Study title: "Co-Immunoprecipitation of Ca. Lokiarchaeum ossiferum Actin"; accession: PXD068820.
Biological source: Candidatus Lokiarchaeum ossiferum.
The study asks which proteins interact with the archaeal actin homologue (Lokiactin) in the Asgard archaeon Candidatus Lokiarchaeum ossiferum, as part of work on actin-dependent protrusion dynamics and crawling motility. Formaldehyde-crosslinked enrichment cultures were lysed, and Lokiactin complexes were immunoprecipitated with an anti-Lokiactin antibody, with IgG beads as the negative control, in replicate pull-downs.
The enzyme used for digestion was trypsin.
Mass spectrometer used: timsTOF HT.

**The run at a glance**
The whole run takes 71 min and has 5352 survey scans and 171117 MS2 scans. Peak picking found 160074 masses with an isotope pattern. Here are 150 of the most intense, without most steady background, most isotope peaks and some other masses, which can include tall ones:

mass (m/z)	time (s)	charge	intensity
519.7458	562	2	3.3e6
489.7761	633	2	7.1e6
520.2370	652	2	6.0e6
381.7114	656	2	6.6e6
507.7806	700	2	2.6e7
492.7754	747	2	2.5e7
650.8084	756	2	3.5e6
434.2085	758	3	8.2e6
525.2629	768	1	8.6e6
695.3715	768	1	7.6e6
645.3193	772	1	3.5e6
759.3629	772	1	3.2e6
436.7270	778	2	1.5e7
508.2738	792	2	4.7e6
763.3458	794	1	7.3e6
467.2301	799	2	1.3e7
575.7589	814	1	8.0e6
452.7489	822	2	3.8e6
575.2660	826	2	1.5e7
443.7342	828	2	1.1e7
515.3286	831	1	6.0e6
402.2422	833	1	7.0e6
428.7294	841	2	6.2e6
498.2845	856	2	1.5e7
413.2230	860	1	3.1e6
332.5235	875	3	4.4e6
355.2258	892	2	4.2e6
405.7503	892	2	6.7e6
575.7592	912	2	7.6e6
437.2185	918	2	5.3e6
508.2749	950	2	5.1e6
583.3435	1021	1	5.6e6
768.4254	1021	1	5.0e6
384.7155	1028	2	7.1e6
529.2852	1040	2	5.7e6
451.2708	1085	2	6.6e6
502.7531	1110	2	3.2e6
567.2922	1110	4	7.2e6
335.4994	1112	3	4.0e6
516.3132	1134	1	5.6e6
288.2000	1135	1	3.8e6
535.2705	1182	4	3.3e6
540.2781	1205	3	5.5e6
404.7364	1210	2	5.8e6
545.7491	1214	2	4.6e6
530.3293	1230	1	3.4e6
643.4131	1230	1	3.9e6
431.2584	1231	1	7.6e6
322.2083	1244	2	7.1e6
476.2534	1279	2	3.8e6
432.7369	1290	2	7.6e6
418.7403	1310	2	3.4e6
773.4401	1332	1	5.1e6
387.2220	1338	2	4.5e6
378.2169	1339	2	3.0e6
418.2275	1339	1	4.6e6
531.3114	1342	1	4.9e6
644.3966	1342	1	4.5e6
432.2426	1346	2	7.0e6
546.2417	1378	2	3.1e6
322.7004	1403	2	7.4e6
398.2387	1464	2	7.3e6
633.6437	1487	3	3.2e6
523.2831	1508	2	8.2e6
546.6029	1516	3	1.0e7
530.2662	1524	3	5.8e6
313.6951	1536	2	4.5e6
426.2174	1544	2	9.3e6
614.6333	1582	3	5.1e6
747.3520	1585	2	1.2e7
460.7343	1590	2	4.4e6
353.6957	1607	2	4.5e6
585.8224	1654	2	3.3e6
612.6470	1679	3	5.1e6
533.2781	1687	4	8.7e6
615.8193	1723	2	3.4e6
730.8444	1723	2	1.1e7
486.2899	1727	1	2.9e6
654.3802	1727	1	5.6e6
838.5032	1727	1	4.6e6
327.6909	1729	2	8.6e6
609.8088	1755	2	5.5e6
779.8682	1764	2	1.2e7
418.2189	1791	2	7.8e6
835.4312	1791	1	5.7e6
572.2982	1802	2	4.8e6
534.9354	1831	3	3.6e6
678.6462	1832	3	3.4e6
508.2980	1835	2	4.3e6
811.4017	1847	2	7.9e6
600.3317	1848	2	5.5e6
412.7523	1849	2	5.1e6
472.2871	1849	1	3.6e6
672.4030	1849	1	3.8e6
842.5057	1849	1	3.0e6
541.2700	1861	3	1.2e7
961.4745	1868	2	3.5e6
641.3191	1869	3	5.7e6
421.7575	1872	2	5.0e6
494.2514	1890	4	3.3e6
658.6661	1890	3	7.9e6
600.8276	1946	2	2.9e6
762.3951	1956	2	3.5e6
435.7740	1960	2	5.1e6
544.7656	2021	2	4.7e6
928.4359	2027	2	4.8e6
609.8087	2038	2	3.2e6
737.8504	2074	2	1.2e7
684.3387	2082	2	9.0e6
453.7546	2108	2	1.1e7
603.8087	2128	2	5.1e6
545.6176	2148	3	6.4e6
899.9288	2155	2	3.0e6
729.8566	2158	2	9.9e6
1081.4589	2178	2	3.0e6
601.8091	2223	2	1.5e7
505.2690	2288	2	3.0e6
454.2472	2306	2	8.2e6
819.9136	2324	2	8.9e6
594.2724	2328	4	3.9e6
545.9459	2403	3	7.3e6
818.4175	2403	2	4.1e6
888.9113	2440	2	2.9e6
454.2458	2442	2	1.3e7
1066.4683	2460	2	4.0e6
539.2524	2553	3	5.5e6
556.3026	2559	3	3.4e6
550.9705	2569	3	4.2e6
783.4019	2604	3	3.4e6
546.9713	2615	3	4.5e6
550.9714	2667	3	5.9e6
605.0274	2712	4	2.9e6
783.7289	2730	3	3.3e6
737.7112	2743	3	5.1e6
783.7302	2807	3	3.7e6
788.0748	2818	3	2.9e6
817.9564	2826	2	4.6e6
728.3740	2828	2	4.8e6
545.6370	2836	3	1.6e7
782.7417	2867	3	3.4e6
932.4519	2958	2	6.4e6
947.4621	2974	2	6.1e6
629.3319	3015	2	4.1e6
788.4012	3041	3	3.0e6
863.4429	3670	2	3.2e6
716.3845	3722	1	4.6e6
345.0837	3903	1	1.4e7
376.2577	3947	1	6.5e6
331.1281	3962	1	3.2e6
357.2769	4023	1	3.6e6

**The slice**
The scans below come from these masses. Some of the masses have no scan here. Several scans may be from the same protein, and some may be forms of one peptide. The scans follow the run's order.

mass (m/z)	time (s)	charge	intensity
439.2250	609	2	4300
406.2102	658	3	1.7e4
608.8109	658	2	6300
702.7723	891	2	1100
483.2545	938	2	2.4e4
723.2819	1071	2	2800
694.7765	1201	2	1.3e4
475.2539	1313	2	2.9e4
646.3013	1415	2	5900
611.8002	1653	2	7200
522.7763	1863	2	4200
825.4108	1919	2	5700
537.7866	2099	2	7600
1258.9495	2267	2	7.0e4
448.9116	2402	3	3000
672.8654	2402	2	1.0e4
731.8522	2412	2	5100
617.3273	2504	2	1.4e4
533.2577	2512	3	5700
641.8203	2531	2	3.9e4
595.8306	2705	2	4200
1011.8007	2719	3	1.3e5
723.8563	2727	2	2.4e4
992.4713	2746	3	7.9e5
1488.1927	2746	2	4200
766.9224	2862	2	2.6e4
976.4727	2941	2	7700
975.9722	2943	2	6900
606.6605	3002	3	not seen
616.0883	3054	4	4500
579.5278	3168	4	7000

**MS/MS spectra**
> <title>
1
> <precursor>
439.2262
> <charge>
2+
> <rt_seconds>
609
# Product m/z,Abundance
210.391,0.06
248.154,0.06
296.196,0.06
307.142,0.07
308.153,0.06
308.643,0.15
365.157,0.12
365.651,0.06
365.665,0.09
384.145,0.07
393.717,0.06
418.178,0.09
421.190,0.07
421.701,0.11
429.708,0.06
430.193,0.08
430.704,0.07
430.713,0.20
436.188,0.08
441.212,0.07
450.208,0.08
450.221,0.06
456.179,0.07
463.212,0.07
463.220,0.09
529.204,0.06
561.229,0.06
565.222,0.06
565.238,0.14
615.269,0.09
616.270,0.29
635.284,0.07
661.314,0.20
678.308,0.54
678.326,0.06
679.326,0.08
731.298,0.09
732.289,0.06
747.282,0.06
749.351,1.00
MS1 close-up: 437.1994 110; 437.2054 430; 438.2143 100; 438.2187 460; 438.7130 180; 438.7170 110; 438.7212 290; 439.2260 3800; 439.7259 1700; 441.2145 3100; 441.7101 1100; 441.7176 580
Ranking:
* KAIEEC[+57.0215]K, probability 0.98
Source protein: Potassium-transporting ATPase ATP-binding subunit (NEF87_001576, A0ABY6HPD0)
Peak annotations: 749.351 [y6], 678.308 [y5], 430.713 [precursor-NH3^2], 418.178 [y3-H2O], 436.188 [y3], 307.142 [y2], 565.222 [y4], 296.196 [b3-NH3]

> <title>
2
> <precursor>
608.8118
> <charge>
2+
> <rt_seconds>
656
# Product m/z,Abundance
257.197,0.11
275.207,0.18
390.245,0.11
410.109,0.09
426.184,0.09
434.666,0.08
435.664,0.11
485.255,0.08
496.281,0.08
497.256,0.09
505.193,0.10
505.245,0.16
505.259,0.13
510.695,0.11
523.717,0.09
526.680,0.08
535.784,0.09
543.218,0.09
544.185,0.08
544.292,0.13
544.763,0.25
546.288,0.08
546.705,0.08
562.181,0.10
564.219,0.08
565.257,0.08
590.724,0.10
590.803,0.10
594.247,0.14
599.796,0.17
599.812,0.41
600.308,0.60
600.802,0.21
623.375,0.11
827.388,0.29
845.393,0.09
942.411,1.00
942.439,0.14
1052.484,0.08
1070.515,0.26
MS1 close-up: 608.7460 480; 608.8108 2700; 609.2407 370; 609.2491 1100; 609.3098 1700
Ranking:
* ERPITDDDKK, probability 0.98
Source protein: Potassium-transporting ATPase ATP-binding subunit (NEF87_001576, A0ABY6HPD0)
Peak annotations: 942.411 [b8], 600.308 [precursor-NH3^2], 599.812 [precursor-H2O^2], 827.388 [b7], 1070.515 [b9], 275.207 [y2], 505.259 [y4], 544.292 [y9^2], 257.197 [y2-H2O], 535.784 [y9-NH3^2], 1052.484 [b9-H2O], 496.281 [b4]

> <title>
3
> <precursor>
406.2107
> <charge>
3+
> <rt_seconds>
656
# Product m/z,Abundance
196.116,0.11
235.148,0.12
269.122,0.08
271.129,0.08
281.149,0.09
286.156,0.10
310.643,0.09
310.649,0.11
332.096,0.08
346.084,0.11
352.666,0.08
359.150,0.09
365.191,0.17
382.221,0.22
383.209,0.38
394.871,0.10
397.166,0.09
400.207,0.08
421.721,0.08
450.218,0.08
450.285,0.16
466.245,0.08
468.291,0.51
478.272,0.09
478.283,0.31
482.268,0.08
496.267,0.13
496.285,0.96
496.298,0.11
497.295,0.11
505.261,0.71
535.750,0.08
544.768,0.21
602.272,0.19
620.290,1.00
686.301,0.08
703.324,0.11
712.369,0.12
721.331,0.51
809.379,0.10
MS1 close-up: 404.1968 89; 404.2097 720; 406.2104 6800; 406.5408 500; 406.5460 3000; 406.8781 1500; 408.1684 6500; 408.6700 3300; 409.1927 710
Ranking:
* ERPITDDDKK, probability 0.99
Source protein: Potassium-transporting ATPase ATP-binding subunit (NEF87_001576, A0ABY6HPD0)
Peak annotations: 620.290 [y5], 496.285 [b4], 505.261 [y4], 721.331 [y6], 468.291 [a4], 383.209 [b3], 602.272 [y5-H2O], 365.191 [b3-H2O], 712.369 [b6], 310.649 [y5^2], 703.324 [y6-H2O], 286.156 [b2], 809.379 [b7-H2O], 478.272 [b4-H2O], 269.122 [b2-NH3], 466.245 [y8^2], 400.207 [precursor-H2O^3], 535.750 [b9^2]

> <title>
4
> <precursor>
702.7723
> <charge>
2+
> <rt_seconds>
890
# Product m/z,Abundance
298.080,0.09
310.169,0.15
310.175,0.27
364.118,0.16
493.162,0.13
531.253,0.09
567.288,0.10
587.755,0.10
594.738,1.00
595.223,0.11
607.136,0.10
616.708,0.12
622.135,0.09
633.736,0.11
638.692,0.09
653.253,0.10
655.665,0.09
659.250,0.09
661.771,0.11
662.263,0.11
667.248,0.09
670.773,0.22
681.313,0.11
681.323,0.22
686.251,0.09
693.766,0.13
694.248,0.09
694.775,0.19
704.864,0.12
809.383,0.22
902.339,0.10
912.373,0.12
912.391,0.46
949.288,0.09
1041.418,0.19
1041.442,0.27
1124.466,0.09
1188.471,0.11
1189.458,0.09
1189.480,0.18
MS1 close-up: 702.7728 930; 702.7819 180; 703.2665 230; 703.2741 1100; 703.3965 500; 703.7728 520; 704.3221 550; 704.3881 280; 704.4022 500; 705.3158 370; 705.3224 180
Ranking:
* SEM[+15.9949]ECQNQEYK, probability 0.99
Peak annotations: 594.738 [y9^2], 912.391 [y7], 310.175 [y2], 1041.442 [y8], 681.323 [y5], 670.773 [precursor-CH4SO^2], 809.383 [y6], 364.118 [b3], 493.162 [b4], 693.766 [precursor-H2O^2], 1188.471 [y9], 902.339 [b8-CH4SO], 1124.466 [y9-CH4SO]

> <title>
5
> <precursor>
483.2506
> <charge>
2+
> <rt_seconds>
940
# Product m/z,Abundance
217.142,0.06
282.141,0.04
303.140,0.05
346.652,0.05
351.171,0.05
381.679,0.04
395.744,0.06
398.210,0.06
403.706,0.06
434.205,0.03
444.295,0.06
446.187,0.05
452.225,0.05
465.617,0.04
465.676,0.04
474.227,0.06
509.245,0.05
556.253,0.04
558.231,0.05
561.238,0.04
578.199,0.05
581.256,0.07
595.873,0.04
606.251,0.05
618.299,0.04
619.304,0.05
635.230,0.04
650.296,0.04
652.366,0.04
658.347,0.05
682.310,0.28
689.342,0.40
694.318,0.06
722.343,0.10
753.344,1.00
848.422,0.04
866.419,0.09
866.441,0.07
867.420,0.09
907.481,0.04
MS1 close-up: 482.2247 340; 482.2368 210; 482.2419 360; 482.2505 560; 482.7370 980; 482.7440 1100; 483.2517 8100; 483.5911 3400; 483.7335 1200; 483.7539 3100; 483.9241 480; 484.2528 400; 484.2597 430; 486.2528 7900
Ranking:
* VIATETGM[+15.9949]K, probability 0.99
Source protein: Potassium-transporting ATPase ATP-binding subunit (NEF87_001576, A0ABY6HPD0)
Peak annotations: 753.344 [y7], 682.310 [y6], 867.420 [y8 isotope], 866.419 [y8], 581.256 [y5], 351.171 [y3], 452.225 [y4], 848.422 [y8-H2O], 434.205 [y4-H2O]

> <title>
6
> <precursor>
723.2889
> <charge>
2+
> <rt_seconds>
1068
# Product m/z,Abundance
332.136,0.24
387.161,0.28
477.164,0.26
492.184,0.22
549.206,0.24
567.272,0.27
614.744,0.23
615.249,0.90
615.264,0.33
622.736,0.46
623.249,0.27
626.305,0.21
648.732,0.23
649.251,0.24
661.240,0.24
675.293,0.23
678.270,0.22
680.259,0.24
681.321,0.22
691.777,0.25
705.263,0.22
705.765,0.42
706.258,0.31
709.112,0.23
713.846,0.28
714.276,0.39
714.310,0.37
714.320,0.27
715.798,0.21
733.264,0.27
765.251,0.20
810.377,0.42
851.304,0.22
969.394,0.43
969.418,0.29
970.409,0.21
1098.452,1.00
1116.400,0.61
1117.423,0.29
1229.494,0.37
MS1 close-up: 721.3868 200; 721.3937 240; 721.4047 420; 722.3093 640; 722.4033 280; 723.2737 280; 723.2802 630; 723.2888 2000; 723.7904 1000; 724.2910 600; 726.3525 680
Against scan 4, this peptide measures about 41.03 Da heavier. Recurring here: scan 4's y5. Moved by the same mass, divided by the ion's charge: that scan's y9 to 1229.494, y9^2 to 615.249.
Ranking:
* SEMEC[+57.0215]QNQEYK, probability 0.98
Peak annotations: 1098.452 [y8], 615.249 [y9^2], 714.276 [precursor-H2O^2], 1229.494 [y9], 969.418 [y7], 567.272 [y4], 477.164 [b4], 681.321 [y5], 765.251 [b6]

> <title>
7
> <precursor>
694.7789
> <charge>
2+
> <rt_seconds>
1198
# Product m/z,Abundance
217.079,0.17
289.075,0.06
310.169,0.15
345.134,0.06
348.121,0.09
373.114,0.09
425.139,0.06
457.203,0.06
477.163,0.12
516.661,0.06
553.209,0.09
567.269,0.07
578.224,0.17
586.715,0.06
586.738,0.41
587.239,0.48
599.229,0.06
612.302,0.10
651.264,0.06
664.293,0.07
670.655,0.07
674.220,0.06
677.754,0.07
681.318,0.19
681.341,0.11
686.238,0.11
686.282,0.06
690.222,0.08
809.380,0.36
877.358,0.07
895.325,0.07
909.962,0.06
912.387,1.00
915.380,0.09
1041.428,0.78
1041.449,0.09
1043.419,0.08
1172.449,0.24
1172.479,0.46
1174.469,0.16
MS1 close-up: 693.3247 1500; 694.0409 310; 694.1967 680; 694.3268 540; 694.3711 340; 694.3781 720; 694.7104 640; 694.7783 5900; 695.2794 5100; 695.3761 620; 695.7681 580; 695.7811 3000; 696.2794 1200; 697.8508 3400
Relative to scan 6, this peptide measures about 57.02 Da lighter. Recurring here: that scan's b4 and y5. Moved by the same mass, divided by the ion's charge: that scan's y7 to 912.387, y8 to 1041.428, y9 to 1172.479, y9^2 to 586.738.
Ranking:
* SEMECQNQEYK, probability 0.99
Peak annotations: 912.387 [y7], 1041.428 [y8], 587.239 [y9^2 isotope], 1172.479 [y9], 586.738 [y9^2], 809.380 [y6], 681.318 [y5], 217.079 [b2], 578.224 [y9-NH3^2], 477.163 [b4], 348.121 [b3], 690.222 [b6-H2O], 664.293 [y5-NH3], 651.264 [y10^2]

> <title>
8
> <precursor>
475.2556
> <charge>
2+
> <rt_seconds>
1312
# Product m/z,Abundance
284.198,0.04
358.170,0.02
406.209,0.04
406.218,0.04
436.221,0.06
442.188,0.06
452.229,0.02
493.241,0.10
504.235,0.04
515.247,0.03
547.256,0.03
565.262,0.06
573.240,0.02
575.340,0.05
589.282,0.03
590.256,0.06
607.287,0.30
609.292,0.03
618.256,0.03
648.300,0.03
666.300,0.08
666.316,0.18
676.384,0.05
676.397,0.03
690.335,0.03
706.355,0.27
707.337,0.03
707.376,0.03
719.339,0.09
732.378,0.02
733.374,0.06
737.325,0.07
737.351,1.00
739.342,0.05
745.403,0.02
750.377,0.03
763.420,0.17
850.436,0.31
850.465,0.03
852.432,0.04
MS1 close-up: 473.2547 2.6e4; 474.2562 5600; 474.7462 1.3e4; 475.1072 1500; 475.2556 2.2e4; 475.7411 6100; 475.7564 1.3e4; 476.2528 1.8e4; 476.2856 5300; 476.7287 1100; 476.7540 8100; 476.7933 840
Compared with scan 5, this peptide measures about 15.99 Da lighter. Shifted by that mass: scan 5's y5 to 565.262, y6 to 666.316, y7 to 737.351, y8 to 850.436.
Ranking:
* VIATETGMK, probability 0.99
Source protein: Potassium-transporting ATPase ATP-binding subunit (NEF87_001576, A0ABY6HPD0)
Peak annotations: 737.351 [y7], 850.436 [y8], 666.316 [y6], 719.339 [y7-H2O], 436.221 [y4], 565.262 [y5], 284.198 [b3], 547.256 [y5-H2O], 648.300 [y6-H2O]

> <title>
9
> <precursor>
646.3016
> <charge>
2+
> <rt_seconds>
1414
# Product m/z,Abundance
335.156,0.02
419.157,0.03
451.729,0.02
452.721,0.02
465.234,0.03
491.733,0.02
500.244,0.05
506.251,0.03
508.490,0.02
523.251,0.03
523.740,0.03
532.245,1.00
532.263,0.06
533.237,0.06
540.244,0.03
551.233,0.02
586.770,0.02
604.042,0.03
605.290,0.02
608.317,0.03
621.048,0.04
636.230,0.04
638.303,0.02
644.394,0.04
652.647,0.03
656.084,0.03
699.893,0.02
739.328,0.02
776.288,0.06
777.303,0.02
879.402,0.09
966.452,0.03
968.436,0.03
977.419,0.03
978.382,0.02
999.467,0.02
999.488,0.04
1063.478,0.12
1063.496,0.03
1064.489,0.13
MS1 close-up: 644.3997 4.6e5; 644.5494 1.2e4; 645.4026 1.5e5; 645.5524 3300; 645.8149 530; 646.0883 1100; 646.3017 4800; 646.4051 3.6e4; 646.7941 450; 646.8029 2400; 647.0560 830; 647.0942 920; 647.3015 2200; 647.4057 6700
Ranking:
* DIPSM[+15.9949]SNQDIR, probability 0.60
* another sequence or form, probability 0.40
Source protein: Potassium-transporting ATPase ATP-binding subunit (NEF87_001576, A0ABY6HPD0), if the peptide is right
Peak annotations: 532.245 [y9^2], 1064.489 [y9 isotope], 1063.478 [y9], 879.402 [y7], 500.244 [y9-CH4SO^2], 999.488 [y9-CH4SO], 523.740 [y9-NH3^2], 419.157 [PSM[+15.9949]S internal]

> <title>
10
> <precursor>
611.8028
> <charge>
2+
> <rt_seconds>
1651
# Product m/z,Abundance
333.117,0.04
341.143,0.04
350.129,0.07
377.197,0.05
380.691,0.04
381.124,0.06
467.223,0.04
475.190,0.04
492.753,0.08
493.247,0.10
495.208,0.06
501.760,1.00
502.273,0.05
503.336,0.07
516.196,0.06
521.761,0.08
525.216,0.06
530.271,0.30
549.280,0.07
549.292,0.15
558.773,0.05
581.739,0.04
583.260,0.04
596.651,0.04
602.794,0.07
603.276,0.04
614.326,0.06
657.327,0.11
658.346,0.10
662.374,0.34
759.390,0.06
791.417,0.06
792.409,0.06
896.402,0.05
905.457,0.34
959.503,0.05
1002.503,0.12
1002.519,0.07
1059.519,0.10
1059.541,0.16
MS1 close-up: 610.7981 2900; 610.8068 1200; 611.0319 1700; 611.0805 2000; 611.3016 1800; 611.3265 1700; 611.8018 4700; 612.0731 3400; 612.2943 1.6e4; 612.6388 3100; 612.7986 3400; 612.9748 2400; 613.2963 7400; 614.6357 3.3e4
Ranking:
* YGPNELTATEK, probability 0.99
Source protein: Potassium-transporting ATPase ATP-binding subunit (NEF87_001576, A0ABY6HPD0)
Peak annotations: 501.760 [y9^2], 905.457 [y8], 662.374 [y6], 530.271 [y10^2], 1059.541 [y10], 549.292 [y5], 1002.503 [y9], 493.247 [y9-NH3^2], 492.753 [y9-H2O^2], 521.761 [y10-NH3^2], 602.794 [precursor-H2O^2], 791.417 [y7], 377.197 [y3], 603.276 [precursor-NH3^2]

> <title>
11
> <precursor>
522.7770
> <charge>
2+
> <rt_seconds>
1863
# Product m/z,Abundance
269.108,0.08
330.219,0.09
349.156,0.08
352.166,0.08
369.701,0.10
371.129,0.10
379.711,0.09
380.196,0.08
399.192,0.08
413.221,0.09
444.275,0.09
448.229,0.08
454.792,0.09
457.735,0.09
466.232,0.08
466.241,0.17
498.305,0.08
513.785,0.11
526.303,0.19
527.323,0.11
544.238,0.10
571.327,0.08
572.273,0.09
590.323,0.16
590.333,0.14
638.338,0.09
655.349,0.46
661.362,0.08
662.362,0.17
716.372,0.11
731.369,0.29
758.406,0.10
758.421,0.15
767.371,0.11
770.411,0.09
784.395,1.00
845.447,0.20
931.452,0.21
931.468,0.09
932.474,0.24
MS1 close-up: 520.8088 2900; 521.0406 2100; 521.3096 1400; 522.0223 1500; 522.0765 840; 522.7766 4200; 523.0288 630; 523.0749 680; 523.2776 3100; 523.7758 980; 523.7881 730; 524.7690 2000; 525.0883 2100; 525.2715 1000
Ranking:
* LFEELHTR, probability 0.99
Source protein: Metallohydrolase (NEF87_002243, A0ABY6HR24)
Peak annotations: 784.395 [y6], 655.349 [y5], 526.303 [y4], 767.371 [y6-NH3], 413.221 [y3], 638.338 [y5-NH3], 931.468 [y7], 466.232 [y7^2]

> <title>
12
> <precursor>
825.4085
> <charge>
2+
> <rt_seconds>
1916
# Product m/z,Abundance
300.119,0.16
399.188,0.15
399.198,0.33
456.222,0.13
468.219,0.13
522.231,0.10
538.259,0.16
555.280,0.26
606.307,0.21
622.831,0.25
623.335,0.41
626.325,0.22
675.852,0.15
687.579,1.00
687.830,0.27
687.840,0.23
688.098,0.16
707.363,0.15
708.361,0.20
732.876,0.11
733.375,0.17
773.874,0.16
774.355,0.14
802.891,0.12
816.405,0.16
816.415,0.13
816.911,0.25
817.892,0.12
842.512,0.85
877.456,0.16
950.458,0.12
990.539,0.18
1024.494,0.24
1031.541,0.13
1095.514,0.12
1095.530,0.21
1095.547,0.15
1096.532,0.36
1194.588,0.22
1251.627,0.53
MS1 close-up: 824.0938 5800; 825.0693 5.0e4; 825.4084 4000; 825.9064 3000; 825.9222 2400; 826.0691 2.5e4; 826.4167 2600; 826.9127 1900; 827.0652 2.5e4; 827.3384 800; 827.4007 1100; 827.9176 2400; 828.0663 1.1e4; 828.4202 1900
Ranking:
* NANVGVAM[+15.9949]GITGTDVSK, probability 0.99
Source protein: Potassium-transporting ATPase ATP-binding subunit (NEF87_001576, A0ABY6HPD0)
Peak annotations: 1251.627 [y13], 399.198 [b4], 555.280 [b6], 816.911 [precursor-NH3^2], 1024.494 [y10], 1194.588 [y12], 626.325 [b7], 1095.530 [y11], 606.307 [y6], 733.375 [y15^2 isotope], 816.405 [precursor-H2O^2], 538.259 [b6-NH3], 877.456 [y9], 675.852 [y14^2], 707.363 [y7], 1031.541 [y11-CH4SO], 456.222 [b5], 732.876 [y15^2]

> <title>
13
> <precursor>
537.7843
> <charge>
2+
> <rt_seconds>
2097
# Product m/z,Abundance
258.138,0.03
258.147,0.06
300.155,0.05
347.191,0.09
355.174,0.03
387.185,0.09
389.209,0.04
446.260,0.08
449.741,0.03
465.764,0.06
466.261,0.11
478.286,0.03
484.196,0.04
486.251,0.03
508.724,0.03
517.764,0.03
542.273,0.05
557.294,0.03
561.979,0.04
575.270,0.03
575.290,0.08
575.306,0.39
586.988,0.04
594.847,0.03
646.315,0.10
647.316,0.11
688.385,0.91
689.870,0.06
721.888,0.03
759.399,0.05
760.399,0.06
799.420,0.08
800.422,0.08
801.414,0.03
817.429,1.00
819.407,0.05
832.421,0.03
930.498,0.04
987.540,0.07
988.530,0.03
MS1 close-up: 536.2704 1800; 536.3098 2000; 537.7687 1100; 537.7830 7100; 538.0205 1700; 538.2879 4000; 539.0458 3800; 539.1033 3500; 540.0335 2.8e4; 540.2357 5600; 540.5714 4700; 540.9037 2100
Ranking:
* SGLEIEVAEK, probability 0.99
Source protein: Metallohydrolase (NEF87_002243, A0ABY6HR24)
Peak annotations: 817.429 [y7], 688.385 [y6], 575.306 [y5], 347.191 [y3], 387.185 [b4], 446.260 [y4], 799.420 [b8], 987.540 [y9], 465.764 [y8^2], 258.147 [b3], 300.155 [GLE internal], 930.498 [y8], 557.294 [y5-H2O]

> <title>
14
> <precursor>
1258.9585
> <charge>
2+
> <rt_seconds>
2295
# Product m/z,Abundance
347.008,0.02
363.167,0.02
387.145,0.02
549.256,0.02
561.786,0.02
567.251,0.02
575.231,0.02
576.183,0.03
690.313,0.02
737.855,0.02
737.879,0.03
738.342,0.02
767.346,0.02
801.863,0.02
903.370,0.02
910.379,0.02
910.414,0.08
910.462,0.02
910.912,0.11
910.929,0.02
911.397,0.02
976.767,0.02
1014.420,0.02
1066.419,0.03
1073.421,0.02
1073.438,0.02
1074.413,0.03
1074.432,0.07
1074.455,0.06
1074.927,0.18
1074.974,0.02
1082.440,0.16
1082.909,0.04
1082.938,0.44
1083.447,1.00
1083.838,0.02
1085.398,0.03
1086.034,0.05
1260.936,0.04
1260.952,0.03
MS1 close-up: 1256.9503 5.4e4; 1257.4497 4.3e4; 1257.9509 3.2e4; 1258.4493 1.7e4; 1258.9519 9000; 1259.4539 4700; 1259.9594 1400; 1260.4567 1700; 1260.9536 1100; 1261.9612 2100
Ranking: no reliable match

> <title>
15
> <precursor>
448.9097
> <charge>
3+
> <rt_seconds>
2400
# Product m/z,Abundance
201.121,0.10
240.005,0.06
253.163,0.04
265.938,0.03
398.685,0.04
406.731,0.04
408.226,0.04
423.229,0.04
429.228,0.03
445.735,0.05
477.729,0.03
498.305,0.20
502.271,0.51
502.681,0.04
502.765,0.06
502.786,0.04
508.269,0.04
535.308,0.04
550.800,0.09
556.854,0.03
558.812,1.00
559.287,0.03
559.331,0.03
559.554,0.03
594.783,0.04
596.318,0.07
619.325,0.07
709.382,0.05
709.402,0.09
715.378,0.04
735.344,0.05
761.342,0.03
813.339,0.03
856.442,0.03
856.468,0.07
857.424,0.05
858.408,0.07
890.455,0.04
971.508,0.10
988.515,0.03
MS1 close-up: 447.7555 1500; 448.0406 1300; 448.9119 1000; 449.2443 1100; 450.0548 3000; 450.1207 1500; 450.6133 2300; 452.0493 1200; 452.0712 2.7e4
Ranking:
* DLLLRDPNFNK, probability 0.95
Source protein: Uncharacterized protein (NEF87_005006, A0ABY6I1P3)
Peak annotations: 558.812 [y9^2], 502.271 [y8^2], 498.305 [LLRD internal], 201.121 [a2], 619.325 [y5], 445.735 [y7^2], 709.382 [b6-NH3], 408.226 [y3], 890.455 [y7]

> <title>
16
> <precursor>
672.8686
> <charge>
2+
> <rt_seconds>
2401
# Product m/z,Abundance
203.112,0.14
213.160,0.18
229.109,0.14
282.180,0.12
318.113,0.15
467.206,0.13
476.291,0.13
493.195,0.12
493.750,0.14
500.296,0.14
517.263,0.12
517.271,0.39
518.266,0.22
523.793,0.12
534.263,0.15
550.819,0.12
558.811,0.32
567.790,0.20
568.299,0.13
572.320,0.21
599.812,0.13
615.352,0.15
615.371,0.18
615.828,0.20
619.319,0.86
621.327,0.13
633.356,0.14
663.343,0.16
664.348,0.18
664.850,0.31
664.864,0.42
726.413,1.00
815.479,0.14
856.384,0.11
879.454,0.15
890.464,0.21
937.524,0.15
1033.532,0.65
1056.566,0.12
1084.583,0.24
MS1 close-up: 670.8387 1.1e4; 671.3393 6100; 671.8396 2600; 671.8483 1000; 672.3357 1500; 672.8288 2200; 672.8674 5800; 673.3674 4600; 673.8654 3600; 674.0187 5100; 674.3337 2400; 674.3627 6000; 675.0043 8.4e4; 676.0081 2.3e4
Ranking:
* DLLLRDPNFNK, probability 0.99
Source protein: Uncharacterized protein (NEF87_005006, A0ABY6I1P3)
Peak annotations: 726.413 [b6], 619.319 [y5], 558.811 [y9^2], 1084.583 [b9], 664.348 [precursor-NH3^2], 615.352 [y10^2], 937.524 [b8], 493.750 [y8-NH3^2], 599.812 [b10^2]

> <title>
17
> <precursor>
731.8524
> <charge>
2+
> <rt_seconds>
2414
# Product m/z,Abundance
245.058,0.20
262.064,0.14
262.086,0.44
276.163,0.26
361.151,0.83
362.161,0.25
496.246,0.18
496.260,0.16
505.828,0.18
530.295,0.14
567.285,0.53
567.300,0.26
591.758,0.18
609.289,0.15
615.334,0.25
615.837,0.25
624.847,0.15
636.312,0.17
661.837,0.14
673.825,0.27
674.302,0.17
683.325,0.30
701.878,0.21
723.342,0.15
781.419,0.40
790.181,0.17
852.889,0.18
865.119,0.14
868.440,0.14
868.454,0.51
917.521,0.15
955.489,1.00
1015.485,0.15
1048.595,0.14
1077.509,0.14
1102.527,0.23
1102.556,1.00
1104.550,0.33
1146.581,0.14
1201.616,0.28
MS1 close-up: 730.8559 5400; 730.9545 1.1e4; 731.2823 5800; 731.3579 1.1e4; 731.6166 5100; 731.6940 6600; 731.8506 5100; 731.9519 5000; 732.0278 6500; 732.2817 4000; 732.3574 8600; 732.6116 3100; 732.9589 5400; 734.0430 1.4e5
Ranking:
* NM[+15.9949]VFSSTLATYGR, probability 0.99
Source protein: Potassium-transporting ATPase ATP-binding subunit (NEF87_001576, A0ABY6HPD0)
Peak annotations: 1102.556 [y10], 955.489 [y9], 361.151 [b3], 567.285 [y5], 868.454 [y8], 262.086 [b2], 781.419 [y7], 1201.616 [y11], 245.058 [b2-NH3], 496.246 [y4], 723.342 [precursor-NH3^2]

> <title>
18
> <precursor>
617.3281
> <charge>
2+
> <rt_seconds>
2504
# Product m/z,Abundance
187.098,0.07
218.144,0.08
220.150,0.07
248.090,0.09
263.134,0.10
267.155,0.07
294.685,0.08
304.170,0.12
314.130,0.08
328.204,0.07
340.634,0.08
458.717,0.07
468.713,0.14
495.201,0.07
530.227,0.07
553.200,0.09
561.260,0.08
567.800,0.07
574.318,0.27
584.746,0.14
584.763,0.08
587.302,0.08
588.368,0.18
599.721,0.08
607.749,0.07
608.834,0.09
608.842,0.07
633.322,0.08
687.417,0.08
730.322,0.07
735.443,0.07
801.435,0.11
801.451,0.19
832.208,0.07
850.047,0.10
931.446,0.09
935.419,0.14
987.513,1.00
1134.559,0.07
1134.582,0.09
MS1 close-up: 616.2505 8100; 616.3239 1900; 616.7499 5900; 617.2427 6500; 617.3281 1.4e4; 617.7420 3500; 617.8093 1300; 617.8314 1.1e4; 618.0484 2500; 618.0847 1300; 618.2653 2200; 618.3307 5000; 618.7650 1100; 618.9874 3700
Ranking:
* VFGENIAENLK, probability 0.99
Source protein: Uncharacterized protein (NEF87_005006, A0ABY6I1P3)
Peak annotations: 987.513 [y9], 574.318 [y5], 801.451 [y7], 304.170 [b3], 1134.582 [y10], 687.417 [y6], 567.800 [y10^2], 530.227 [b5-NH3]

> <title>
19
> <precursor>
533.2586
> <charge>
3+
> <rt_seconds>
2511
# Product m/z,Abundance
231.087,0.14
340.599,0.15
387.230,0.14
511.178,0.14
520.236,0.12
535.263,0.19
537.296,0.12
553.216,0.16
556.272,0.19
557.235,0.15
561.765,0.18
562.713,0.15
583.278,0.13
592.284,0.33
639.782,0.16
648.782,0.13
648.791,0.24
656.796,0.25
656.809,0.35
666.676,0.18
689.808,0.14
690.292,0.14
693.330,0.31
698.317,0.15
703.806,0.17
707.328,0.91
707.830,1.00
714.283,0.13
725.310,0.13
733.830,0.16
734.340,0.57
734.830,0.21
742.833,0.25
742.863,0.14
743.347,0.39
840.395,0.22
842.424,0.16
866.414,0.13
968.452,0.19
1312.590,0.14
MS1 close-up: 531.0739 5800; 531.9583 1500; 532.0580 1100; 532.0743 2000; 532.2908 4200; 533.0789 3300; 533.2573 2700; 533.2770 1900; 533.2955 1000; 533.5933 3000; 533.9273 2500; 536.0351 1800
Ranking:
* IATENTQFHDFFK, probability 0.99
Source protein: GTP-binding protein (NEF87_000729, A0ABY6HPQ2)
Peak annotations: 707.830 [y11^2 isotope], 707.328 [y11^2], 734.340 [y12-NH3^2], 592.284 [y9^2], 693.330 [y5], 656.796 [y10^2], 742.833 [y12^2], 840.395 [y6], 535.263 [y8^2], 556.272 [y4], 968.452 [y7], 733.830 [y12-H2O^2], 698.317 [y11-H2O^2], 1312.590 [y10], 583.278 [y9-H2O^2]

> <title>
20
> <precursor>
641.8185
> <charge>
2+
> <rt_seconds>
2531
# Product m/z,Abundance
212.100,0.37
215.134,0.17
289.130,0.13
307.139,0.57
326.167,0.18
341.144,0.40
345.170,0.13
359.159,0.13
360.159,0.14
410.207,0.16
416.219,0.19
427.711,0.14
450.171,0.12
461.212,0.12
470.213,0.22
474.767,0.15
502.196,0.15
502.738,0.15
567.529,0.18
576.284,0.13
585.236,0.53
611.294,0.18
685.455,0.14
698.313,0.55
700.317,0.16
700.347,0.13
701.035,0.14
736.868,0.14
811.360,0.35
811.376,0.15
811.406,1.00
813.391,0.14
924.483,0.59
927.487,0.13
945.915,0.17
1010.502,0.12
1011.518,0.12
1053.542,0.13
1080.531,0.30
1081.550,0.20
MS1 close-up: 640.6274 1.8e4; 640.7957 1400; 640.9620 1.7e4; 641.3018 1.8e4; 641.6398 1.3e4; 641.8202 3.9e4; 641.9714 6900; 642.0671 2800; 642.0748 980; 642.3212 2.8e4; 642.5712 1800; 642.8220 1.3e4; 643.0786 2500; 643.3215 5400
Ranking:
* GATEIILDYC[+57.0215]K, probability 0.99
Source protein: Potassium-transporting ATPase ATP-binding subunit (NEF87_001576, A0ABY6HPD0)
Peak annotations: 811.406 [y6], 924.483 [y7], 307.139 [y2], 698.313 [y5], 585.236 [y4], 341.144 [b4-H2O], 212.100 [b3-H2O], 470.213 [y3], 359.159 [b4], 1053.542 [y8]

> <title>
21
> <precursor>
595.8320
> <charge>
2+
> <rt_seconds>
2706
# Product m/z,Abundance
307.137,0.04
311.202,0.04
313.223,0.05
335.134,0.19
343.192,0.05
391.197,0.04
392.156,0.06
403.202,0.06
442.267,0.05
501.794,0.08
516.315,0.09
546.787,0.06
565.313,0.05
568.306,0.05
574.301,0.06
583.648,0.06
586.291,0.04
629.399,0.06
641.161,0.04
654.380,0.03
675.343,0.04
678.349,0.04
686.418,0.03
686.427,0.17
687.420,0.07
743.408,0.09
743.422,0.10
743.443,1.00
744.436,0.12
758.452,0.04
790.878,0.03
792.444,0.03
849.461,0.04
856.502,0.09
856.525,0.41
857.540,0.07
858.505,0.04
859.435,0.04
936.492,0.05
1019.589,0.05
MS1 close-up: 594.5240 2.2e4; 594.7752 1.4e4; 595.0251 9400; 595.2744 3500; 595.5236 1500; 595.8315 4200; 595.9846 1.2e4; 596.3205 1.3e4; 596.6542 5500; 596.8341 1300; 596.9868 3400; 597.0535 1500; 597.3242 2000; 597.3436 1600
Ranking:
* GNYIGGIVEIR, probability 0.99
Source protein: Uncharacterized protein (NEF87_005006, A0ABY6I1P3)
Peak annotations: 743.443 [y7], 856.525 [y8], 335.134 [b3], 516.315 [y4], 629.399 [y5], 1019.589 [y9], 391.197 [NYI internal], 307.137 [a3], 675.343 [b7], 686.418 [y6]

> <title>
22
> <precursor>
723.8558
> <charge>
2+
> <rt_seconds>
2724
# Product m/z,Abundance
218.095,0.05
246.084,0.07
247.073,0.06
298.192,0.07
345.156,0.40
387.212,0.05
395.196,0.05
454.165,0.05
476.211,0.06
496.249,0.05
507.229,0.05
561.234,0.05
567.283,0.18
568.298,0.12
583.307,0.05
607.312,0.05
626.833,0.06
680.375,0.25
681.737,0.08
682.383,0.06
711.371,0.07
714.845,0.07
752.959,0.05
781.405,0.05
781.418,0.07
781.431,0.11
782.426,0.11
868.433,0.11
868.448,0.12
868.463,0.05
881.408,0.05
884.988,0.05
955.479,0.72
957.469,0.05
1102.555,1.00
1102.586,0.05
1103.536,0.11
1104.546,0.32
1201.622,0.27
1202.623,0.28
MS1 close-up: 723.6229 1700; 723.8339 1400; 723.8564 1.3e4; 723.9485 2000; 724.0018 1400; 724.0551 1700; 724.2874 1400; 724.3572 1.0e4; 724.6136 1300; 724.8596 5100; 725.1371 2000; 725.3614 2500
Compared with scan 17, this peptide measures about 15.99 Da lighter. The peaks in common include scan 17's y4, y5, y7, y8, y9, y10 and y11. Shifted by that mass: scan 17's b3 to 345.156.
Ranking:
* NMVFSSTLATYGR, probability 0.99
Source protein: Potassium-transporting ATPase ATP-binding subunit (NEF87_001576, A0ABY6HPD0)
Peak annotations: 1102.555 [y10], 955.479 [y9], 345.156 [b3], 1202.623 [y11 isotope], 1201.622 [y11], 680.375 [y6], 567.283 [y5], 868.448 [y8], 714.845 [precursor-H2O^2], 781.418 [y7], 395.196 [y3], 496.249 [y4], 218.095 [a2]

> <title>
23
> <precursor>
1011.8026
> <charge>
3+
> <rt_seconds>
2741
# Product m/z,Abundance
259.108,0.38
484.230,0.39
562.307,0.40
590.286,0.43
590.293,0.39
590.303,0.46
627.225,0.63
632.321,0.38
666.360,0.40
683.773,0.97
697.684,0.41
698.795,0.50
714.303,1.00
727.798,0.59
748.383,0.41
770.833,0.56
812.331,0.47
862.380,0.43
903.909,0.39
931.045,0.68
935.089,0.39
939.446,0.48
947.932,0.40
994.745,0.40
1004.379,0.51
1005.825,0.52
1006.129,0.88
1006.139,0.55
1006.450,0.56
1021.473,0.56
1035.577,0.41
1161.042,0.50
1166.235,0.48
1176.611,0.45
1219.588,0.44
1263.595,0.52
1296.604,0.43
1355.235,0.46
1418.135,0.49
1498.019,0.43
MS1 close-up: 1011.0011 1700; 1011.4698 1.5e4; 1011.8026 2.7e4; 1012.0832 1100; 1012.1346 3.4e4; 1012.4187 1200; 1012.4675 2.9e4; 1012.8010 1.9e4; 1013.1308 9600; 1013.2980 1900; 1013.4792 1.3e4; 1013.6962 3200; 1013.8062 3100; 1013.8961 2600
Ranking:
* TPQNSADC[+57.0215]TYNLSSTLTLTSTQYNSHK selected as M+1, probability 0.30
* another sequence or form, probability 0.70
Peak annotations: 714.303 [b7], 1296.604 [y23^2]

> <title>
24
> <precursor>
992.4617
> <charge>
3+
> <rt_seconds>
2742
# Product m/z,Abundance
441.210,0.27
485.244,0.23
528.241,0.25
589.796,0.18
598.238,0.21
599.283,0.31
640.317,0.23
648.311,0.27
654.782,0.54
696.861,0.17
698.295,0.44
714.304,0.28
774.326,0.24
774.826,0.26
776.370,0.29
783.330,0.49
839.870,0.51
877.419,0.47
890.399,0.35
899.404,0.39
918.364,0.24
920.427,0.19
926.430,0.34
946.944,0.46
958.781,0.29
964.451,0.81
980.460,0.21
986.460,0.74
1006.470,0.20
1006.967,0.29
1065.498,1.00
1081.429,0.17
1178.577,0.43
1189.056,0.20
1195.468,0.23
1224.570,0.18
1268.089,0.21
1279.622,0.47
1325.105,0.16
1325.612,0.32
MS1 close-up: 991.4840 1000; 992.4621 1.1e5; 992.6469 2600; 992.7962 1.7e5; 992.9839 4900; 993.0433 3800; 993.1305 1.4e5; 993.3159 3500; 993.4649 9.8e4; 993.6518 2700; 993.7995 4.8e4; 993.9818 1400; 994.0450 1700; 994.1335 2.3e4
Ranking:
* TPQNSADCTYNLSSTLTLTSTQYNSHK, probability 0.85
* PTQNSADCTYNLSSTLTLTSTQYNSHK, probability 0.10
Peak annotations (first sequence): 1065.498 [y9], 964.451 [y8], 986.460 [precursor-H2O^3], 1279.622 [y11], 877.419 [y7], 1178.577 [y10], 926.430 [y25^3], 1325.612 [y24^2 isotope], 599.283 [b6], 958.781 [y26^3], 776.370 [y6], 714.304 [b7], 441.210 [b4], 648.311 [y5], 528.241 [b5], 918.364 [b9], 485.244 [y4], 1195.468 [b11], 640.317 [y11^2], 1268.089 [y23^2], 1189.056 [y21^2], 589.796 [y10^2], 1224.570 [y22^2], 1081.429 [b10], 696.861 [y12^2], 1325.105 [y24^2]

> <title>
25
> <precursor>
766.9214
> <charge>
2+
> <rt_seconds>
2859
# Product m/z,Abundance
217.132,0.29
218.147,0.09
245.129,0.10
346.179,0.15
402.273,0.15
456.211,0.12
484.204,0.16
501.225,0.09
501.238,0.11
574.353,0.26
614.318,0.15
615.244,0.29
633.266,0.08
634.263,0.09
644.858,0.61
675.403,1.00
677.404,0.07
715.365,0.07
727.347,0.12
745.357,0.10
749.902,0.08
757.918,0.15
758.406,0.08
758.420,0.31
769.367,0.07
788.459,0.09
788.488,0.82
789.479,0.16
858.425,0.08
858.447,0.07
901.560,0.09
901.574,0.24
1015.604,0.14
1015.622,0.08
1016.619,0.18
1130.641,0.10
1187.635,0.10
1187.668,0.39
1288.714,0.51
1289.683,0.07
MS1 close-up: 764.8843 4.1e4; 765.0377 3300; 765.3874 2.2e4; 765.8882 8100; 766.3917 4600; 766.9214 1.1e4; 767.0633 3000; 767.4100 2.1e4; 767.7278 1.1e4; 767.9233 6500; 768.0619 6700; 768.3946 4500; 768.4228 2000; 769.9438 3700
Ranking:
* MITGDNLITATAIAK, probability 0.99
Source protein: Potassium-transporting ATPase ATP-binding subunit (NEF87_001576, A0ABY6HPD0)
Peak annotations: 675.403 [y7], 788.488 [y8], 644.858 [y13^2], 1288.714 [y13], 1187.668 [y12], 615.244 [b6-NH3], 574.353 [y6], 901.574 [y9], 402.273 [y4], 346.179 [b3], 757.918 [precursor-H2O^2], 727.347 [b7-H2O], 1130.641 [y11], 245.129 [b2], 745.357 [b7], 218.147 [y2], 758.406 [precursor-NH3^2], 1015.622 [y10], 858.447 [b8]

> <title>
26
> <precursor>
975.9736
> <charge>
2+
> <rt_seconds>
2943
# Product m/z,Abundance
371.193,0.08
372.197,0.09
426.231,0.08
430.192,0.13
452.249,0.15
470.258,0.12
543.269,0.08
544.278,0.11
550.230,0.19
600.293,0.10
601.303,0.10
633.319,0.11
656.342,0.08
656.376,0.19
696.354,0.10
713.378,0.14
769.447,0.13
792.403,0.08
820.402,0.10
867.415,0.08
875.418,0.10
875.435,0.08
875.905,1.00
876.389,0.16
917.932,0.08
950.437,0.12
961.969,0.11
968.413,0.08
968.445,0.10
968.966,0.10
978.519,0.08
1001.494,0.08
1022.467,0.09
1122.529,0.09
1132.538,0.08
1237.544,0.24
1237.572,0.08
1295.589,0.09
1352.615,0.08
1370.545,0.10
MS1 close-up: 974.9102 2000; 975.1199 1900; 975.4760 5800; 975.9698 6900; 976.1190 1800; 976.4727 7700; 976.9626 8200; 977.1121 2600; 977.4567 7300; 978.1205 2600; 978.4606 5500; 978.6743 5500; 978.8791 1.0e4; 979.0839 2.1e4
Ranking:
* GSDAVLLITDSSLENC[+57.0215]EK, probability 0.90
Source protein: GTP-binding protein (NEF87_000729, A0ABY6HPQ2)
Peak annotations: 550.230 [y4], 430.192 [b5], 769.447 [b8], 1295.589 [y11], 543.269 [b6]

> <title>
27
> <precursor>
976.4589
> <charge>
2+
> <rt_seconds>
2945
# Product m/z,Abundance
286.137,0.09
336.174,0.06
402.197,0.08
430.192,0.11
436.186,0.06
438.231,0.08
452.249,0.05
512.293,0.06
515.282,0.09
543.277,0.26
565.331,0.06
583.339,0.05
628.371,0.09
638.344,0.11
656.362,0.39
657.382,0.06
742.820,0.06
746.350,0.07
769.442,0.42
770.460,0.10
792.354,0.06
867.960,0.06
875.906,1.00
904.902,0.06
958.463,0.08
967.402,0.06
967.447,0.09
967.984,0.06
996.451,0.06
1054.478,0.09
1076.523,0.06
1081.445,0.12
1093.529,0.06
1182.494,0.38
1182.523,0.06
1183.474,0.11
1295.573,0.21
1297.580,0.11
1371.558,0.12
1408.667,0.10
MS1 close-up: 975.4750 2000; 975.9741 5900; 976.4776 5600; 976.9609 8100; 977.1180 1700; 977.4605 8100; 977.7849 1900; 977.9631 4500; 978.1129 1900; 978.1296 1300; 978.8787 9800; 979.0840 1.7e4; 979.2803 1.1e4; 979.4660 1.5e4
Ranking:
* GSDAVLLITDSSLENC[+57.0215]EK selected as M+1, probability 0.75
* another sequence or form, probability 0.25
Source protein: GTP-binding protein (NEF87_000729, A0ABY6HPQ2), if the peptide is right
Peak annotations: 769.442 [b8], 656.362 [b7], 1182.494 [y10], 543.277 [b6], 1295.573 [y11], 1081.445 [y9], 430.192 [b5], 638.344 [b7-H2O], 1408.667 [y12], 967.447 [precursor-NH3^2], 628.371 [a7], 515.282 [a6], 402.197 [a5], 792.354 [y6], 436.186 [y3]

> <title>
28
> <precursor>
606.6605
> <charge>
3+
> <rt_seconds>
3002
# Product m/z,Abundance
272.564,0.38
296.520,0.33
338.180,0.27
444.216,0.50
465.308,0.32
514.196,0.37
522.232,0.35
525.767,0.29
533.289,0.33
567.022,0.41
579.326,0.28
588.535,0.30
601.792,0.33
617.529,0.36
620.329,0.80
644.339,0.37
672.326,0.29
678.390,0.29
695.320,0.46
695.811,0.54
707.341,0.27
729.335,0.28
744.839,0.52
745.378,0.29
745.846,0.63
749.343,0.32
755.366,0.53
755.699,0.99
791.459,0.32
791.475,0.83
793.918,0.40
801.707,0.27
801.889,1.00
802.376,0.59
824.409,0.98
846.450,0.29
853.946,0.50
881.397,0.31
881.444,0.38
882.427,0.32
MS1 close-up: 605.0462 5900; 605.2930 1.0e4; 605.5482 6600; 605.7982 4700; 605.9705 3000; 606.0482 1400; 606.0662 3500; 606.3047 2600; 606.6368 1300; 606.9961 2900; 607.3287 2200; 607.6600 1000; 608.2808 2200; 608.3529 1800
Ranking: no peptide assigned
A peptide near this m/z would explain some peaks: IGAIHSIVFGGFSAESVK, 3+, precursor 606.99. Ions: 533.289 [y5], 579.326 [b6], 620.329 [y6], 791.475 [b8], 824.409 [y8]

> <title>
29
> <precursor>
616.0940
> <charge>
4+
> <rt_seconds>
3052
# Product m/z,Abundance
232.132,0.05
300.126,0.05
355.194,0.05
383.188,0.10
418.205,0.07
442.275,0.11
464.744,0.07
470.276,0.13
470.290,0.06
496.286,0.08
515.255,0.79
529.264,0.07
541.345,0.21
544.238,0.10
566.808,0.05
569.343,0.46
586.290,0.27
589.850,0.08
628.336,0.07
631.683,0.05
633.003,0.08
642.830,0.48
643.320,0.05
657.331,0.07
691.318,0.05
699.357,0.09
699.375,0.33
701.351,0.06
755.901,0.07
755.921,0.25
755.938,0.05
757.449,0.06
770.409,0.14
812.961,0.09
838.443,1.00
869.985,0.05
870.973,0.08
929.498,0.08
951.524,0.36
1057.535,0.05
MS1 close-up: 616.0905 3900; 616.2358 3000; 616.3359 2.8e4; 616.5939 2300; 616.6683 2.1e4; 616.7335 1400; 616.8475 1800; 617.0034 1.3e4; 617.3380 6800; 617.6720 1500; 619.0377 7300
Ranking:
* AREIVPGDLLILNEGDKIPADGR, probability 0.99
Source protein: Potassium-transporting ATPase ATP-binding subunit (NEF87_001576, A0ABY6HPD0)
Peak annotations: 838.443 [b8], 515.255 [y5], 642.830 [y12^2], 569.343 [b5], 951.524 [b9], 699.375 [y13^2], 586.290 [y11^2], 755.921 [y14^2], 541.345 [a5], 470.276 [b4], 442.275 [a4], 418.205 [y4], 628.336 [y6], 529.264 [y10^2], 464.744 [y9^2], 631.683 [y18^3], 1057.535 [y10], 869.985 [y16^2]

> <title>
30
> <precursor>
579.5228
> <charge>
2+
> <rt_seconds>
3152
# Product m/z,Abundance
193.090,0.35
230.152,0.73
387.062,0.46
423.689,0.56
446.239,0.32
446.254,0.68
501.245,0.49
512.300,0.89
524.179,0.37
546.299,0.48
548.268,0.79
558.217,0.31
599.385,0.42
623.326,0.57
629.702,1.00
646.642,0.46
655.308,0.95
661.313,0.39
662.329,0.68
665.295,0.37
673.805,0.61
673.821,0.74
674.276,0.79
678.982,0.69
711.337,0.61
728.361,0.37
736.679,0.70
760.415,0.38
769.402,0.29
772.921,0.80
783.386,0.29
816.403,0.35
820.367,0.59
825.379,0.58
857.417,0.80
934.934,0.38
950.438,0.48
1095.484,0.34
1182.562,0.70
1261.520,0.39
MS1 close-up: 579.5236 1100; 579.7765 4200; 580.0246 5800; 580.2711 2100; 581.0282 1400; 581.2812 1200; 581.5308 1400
Ranking: no confident match

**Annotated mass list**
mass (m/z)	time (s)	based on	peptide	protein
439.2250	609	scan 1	KAIEEC[+57.0215]K	Potassium-transporting ATPase ATP-binding subunit (A0ABY6HPD0)
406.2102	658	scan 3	ERPITDDDKK	Potassium-transporting ATPase ATP-binding subunit (A0ABY6HPD0)
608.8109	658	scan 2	ERPITDDDKK	Potassium-transporting ATPase ATP-binding subunit (A0ABY6HPD0)
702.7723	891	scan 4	SEM[+15.9949]ECQNQEYK	-
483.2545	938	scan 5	VIATETGM[+15.9949]K	Potassium-transporting ATPase ATP-binding subunit (A0ABY6HPD0)
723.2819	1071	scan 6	SEMEC[+57.0215]QNQEYK	-
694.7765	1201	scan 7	SEMECQNQEYK	-
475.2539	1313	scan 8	VIATETGMK	Potassium-transporting ATPase ATP-binding subunit (A0ABY6HPD0)
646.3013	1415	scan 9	DIPSM[+15.9949]SNQDIR (uncertain)	Potassium-transporting ATPase ATP-binding subunit (A0ABY6HPD0), if the peptide is right
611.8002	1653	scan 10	YGPNELTATEK	Potassium-transporting ATPase ATP-binding subunit (A0ABY6HPD0)
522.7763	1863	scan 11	LFEELHTR	Metallohydrolase (A0ABY6HR24)
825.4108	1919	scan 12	NANVGVAM[+15.9949]GITGTDVSK	Potassium-transporting ATPase ATP-binding subunit (A0ABY6HPD0)
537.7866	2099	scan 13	SGLEIEVAEK	Metallohydrolase (A0ABY6HR24)
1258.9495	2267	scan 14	unassigned	-
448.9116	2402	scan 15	DLLLRDPNFNK	Uncharacterized protein (A0ABY6I1P3)
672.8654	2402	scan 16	DLLLRDPNFNK	Uncharacterized protein (A0ABY6I1P3)
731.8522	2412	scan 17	NM[+15.9949]VFSSTLATYGR	Potassium-transporting ATPase ATP-binding subunit (A0ABY6HPD0)
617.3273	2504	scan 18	VFGENIAENLK	Uncharacterized protein (A0ABY6I1P3)
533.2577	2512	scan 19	IATENTQFHDFFK	GTP-binding protein (A0ABY6HPQ2)
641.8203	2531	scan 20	GATEIILDYC[+57.0215]K	Potassium-transporting ATPase ATP-binding subunit (A0ABY6HPD0)
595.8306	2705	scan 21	GNYIGGIVEIR	Uncharacterized protein (A0ABY6I1P3)
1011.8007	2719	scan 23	TPQNSADC[+57.0215]TYNLSSTLTLTSTQYNSHK selected as M+1 (only a guess)	-
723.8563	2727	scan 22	NMVFSSTLATYGR	Potassium-transporting ATPase ATP-binding subunit (A0ABY6HPD0)
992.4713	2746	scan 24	TPQNSADCTYNLSSTLTLTSTQYNSHK	-
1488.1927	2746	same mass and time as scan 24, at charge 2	TPQNSADCTYNLSSTLTLTSTQYNSHK	-
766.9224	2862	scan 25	MITGDNLITATAIAK	Potassium-transporting ATPase ATP-binding subunit (A0ABY6HPD0)
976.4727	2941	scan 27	GSDAVLLITDSSLENC[+57.0215]EK selected as M+1 (uncertain)	GTP-binding protein (A0ABY6HPQ2), if the peptide is right
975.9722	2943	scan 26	GSDAVLLITDSSLENC[+57.0215]EK	GTP-binding protein (A0ABY6HPQ2)
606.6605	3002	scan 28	unassigned	-
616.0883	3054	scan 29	AREIVPGDLLILNEGDKIPADGR	Potassium-transporting ATPase ATP-binding subunit (A0ABY6HPD0)
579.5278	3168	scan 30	unassigned	-

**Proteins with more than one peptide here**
- Scans 1, 2, 3, 5, 8, 10, 12, 17, 20, 22, 25 and 29: 9 peptides of Potassium-transporting ATPase ATP-binding subunit (NEF87_001576, A0ABY6HPD0). These scans cover residues 46-56, 151-173, 213-225, 228-236, 491-501, 509-518, 574-580, 588-602 and 670-686 of its 961 residues. Scan 9 may belong here too.
- Scans 11 and 13: 2 peptides of Metallohydrolase (NEF87_002243, A0ABY6HR24). These scans cover residues 197-206 and 242-249 of its 411 residues.
- Scans 15, 16, 18 and 21: 3 peptides of Uncharacterized protein (NEF87_005006, A0ABY6I1P3). These scans cover residues 172-182, 326-336 and 435-445 of its 705 residues.
- Scans 19 and 26: 2 peptides of GTP-binding protein (NEF87_000729, A0ABY6HPQ2). These scans cover residues 42-54 and 193-210 of its 653 residues. Scan 27 may belong here too.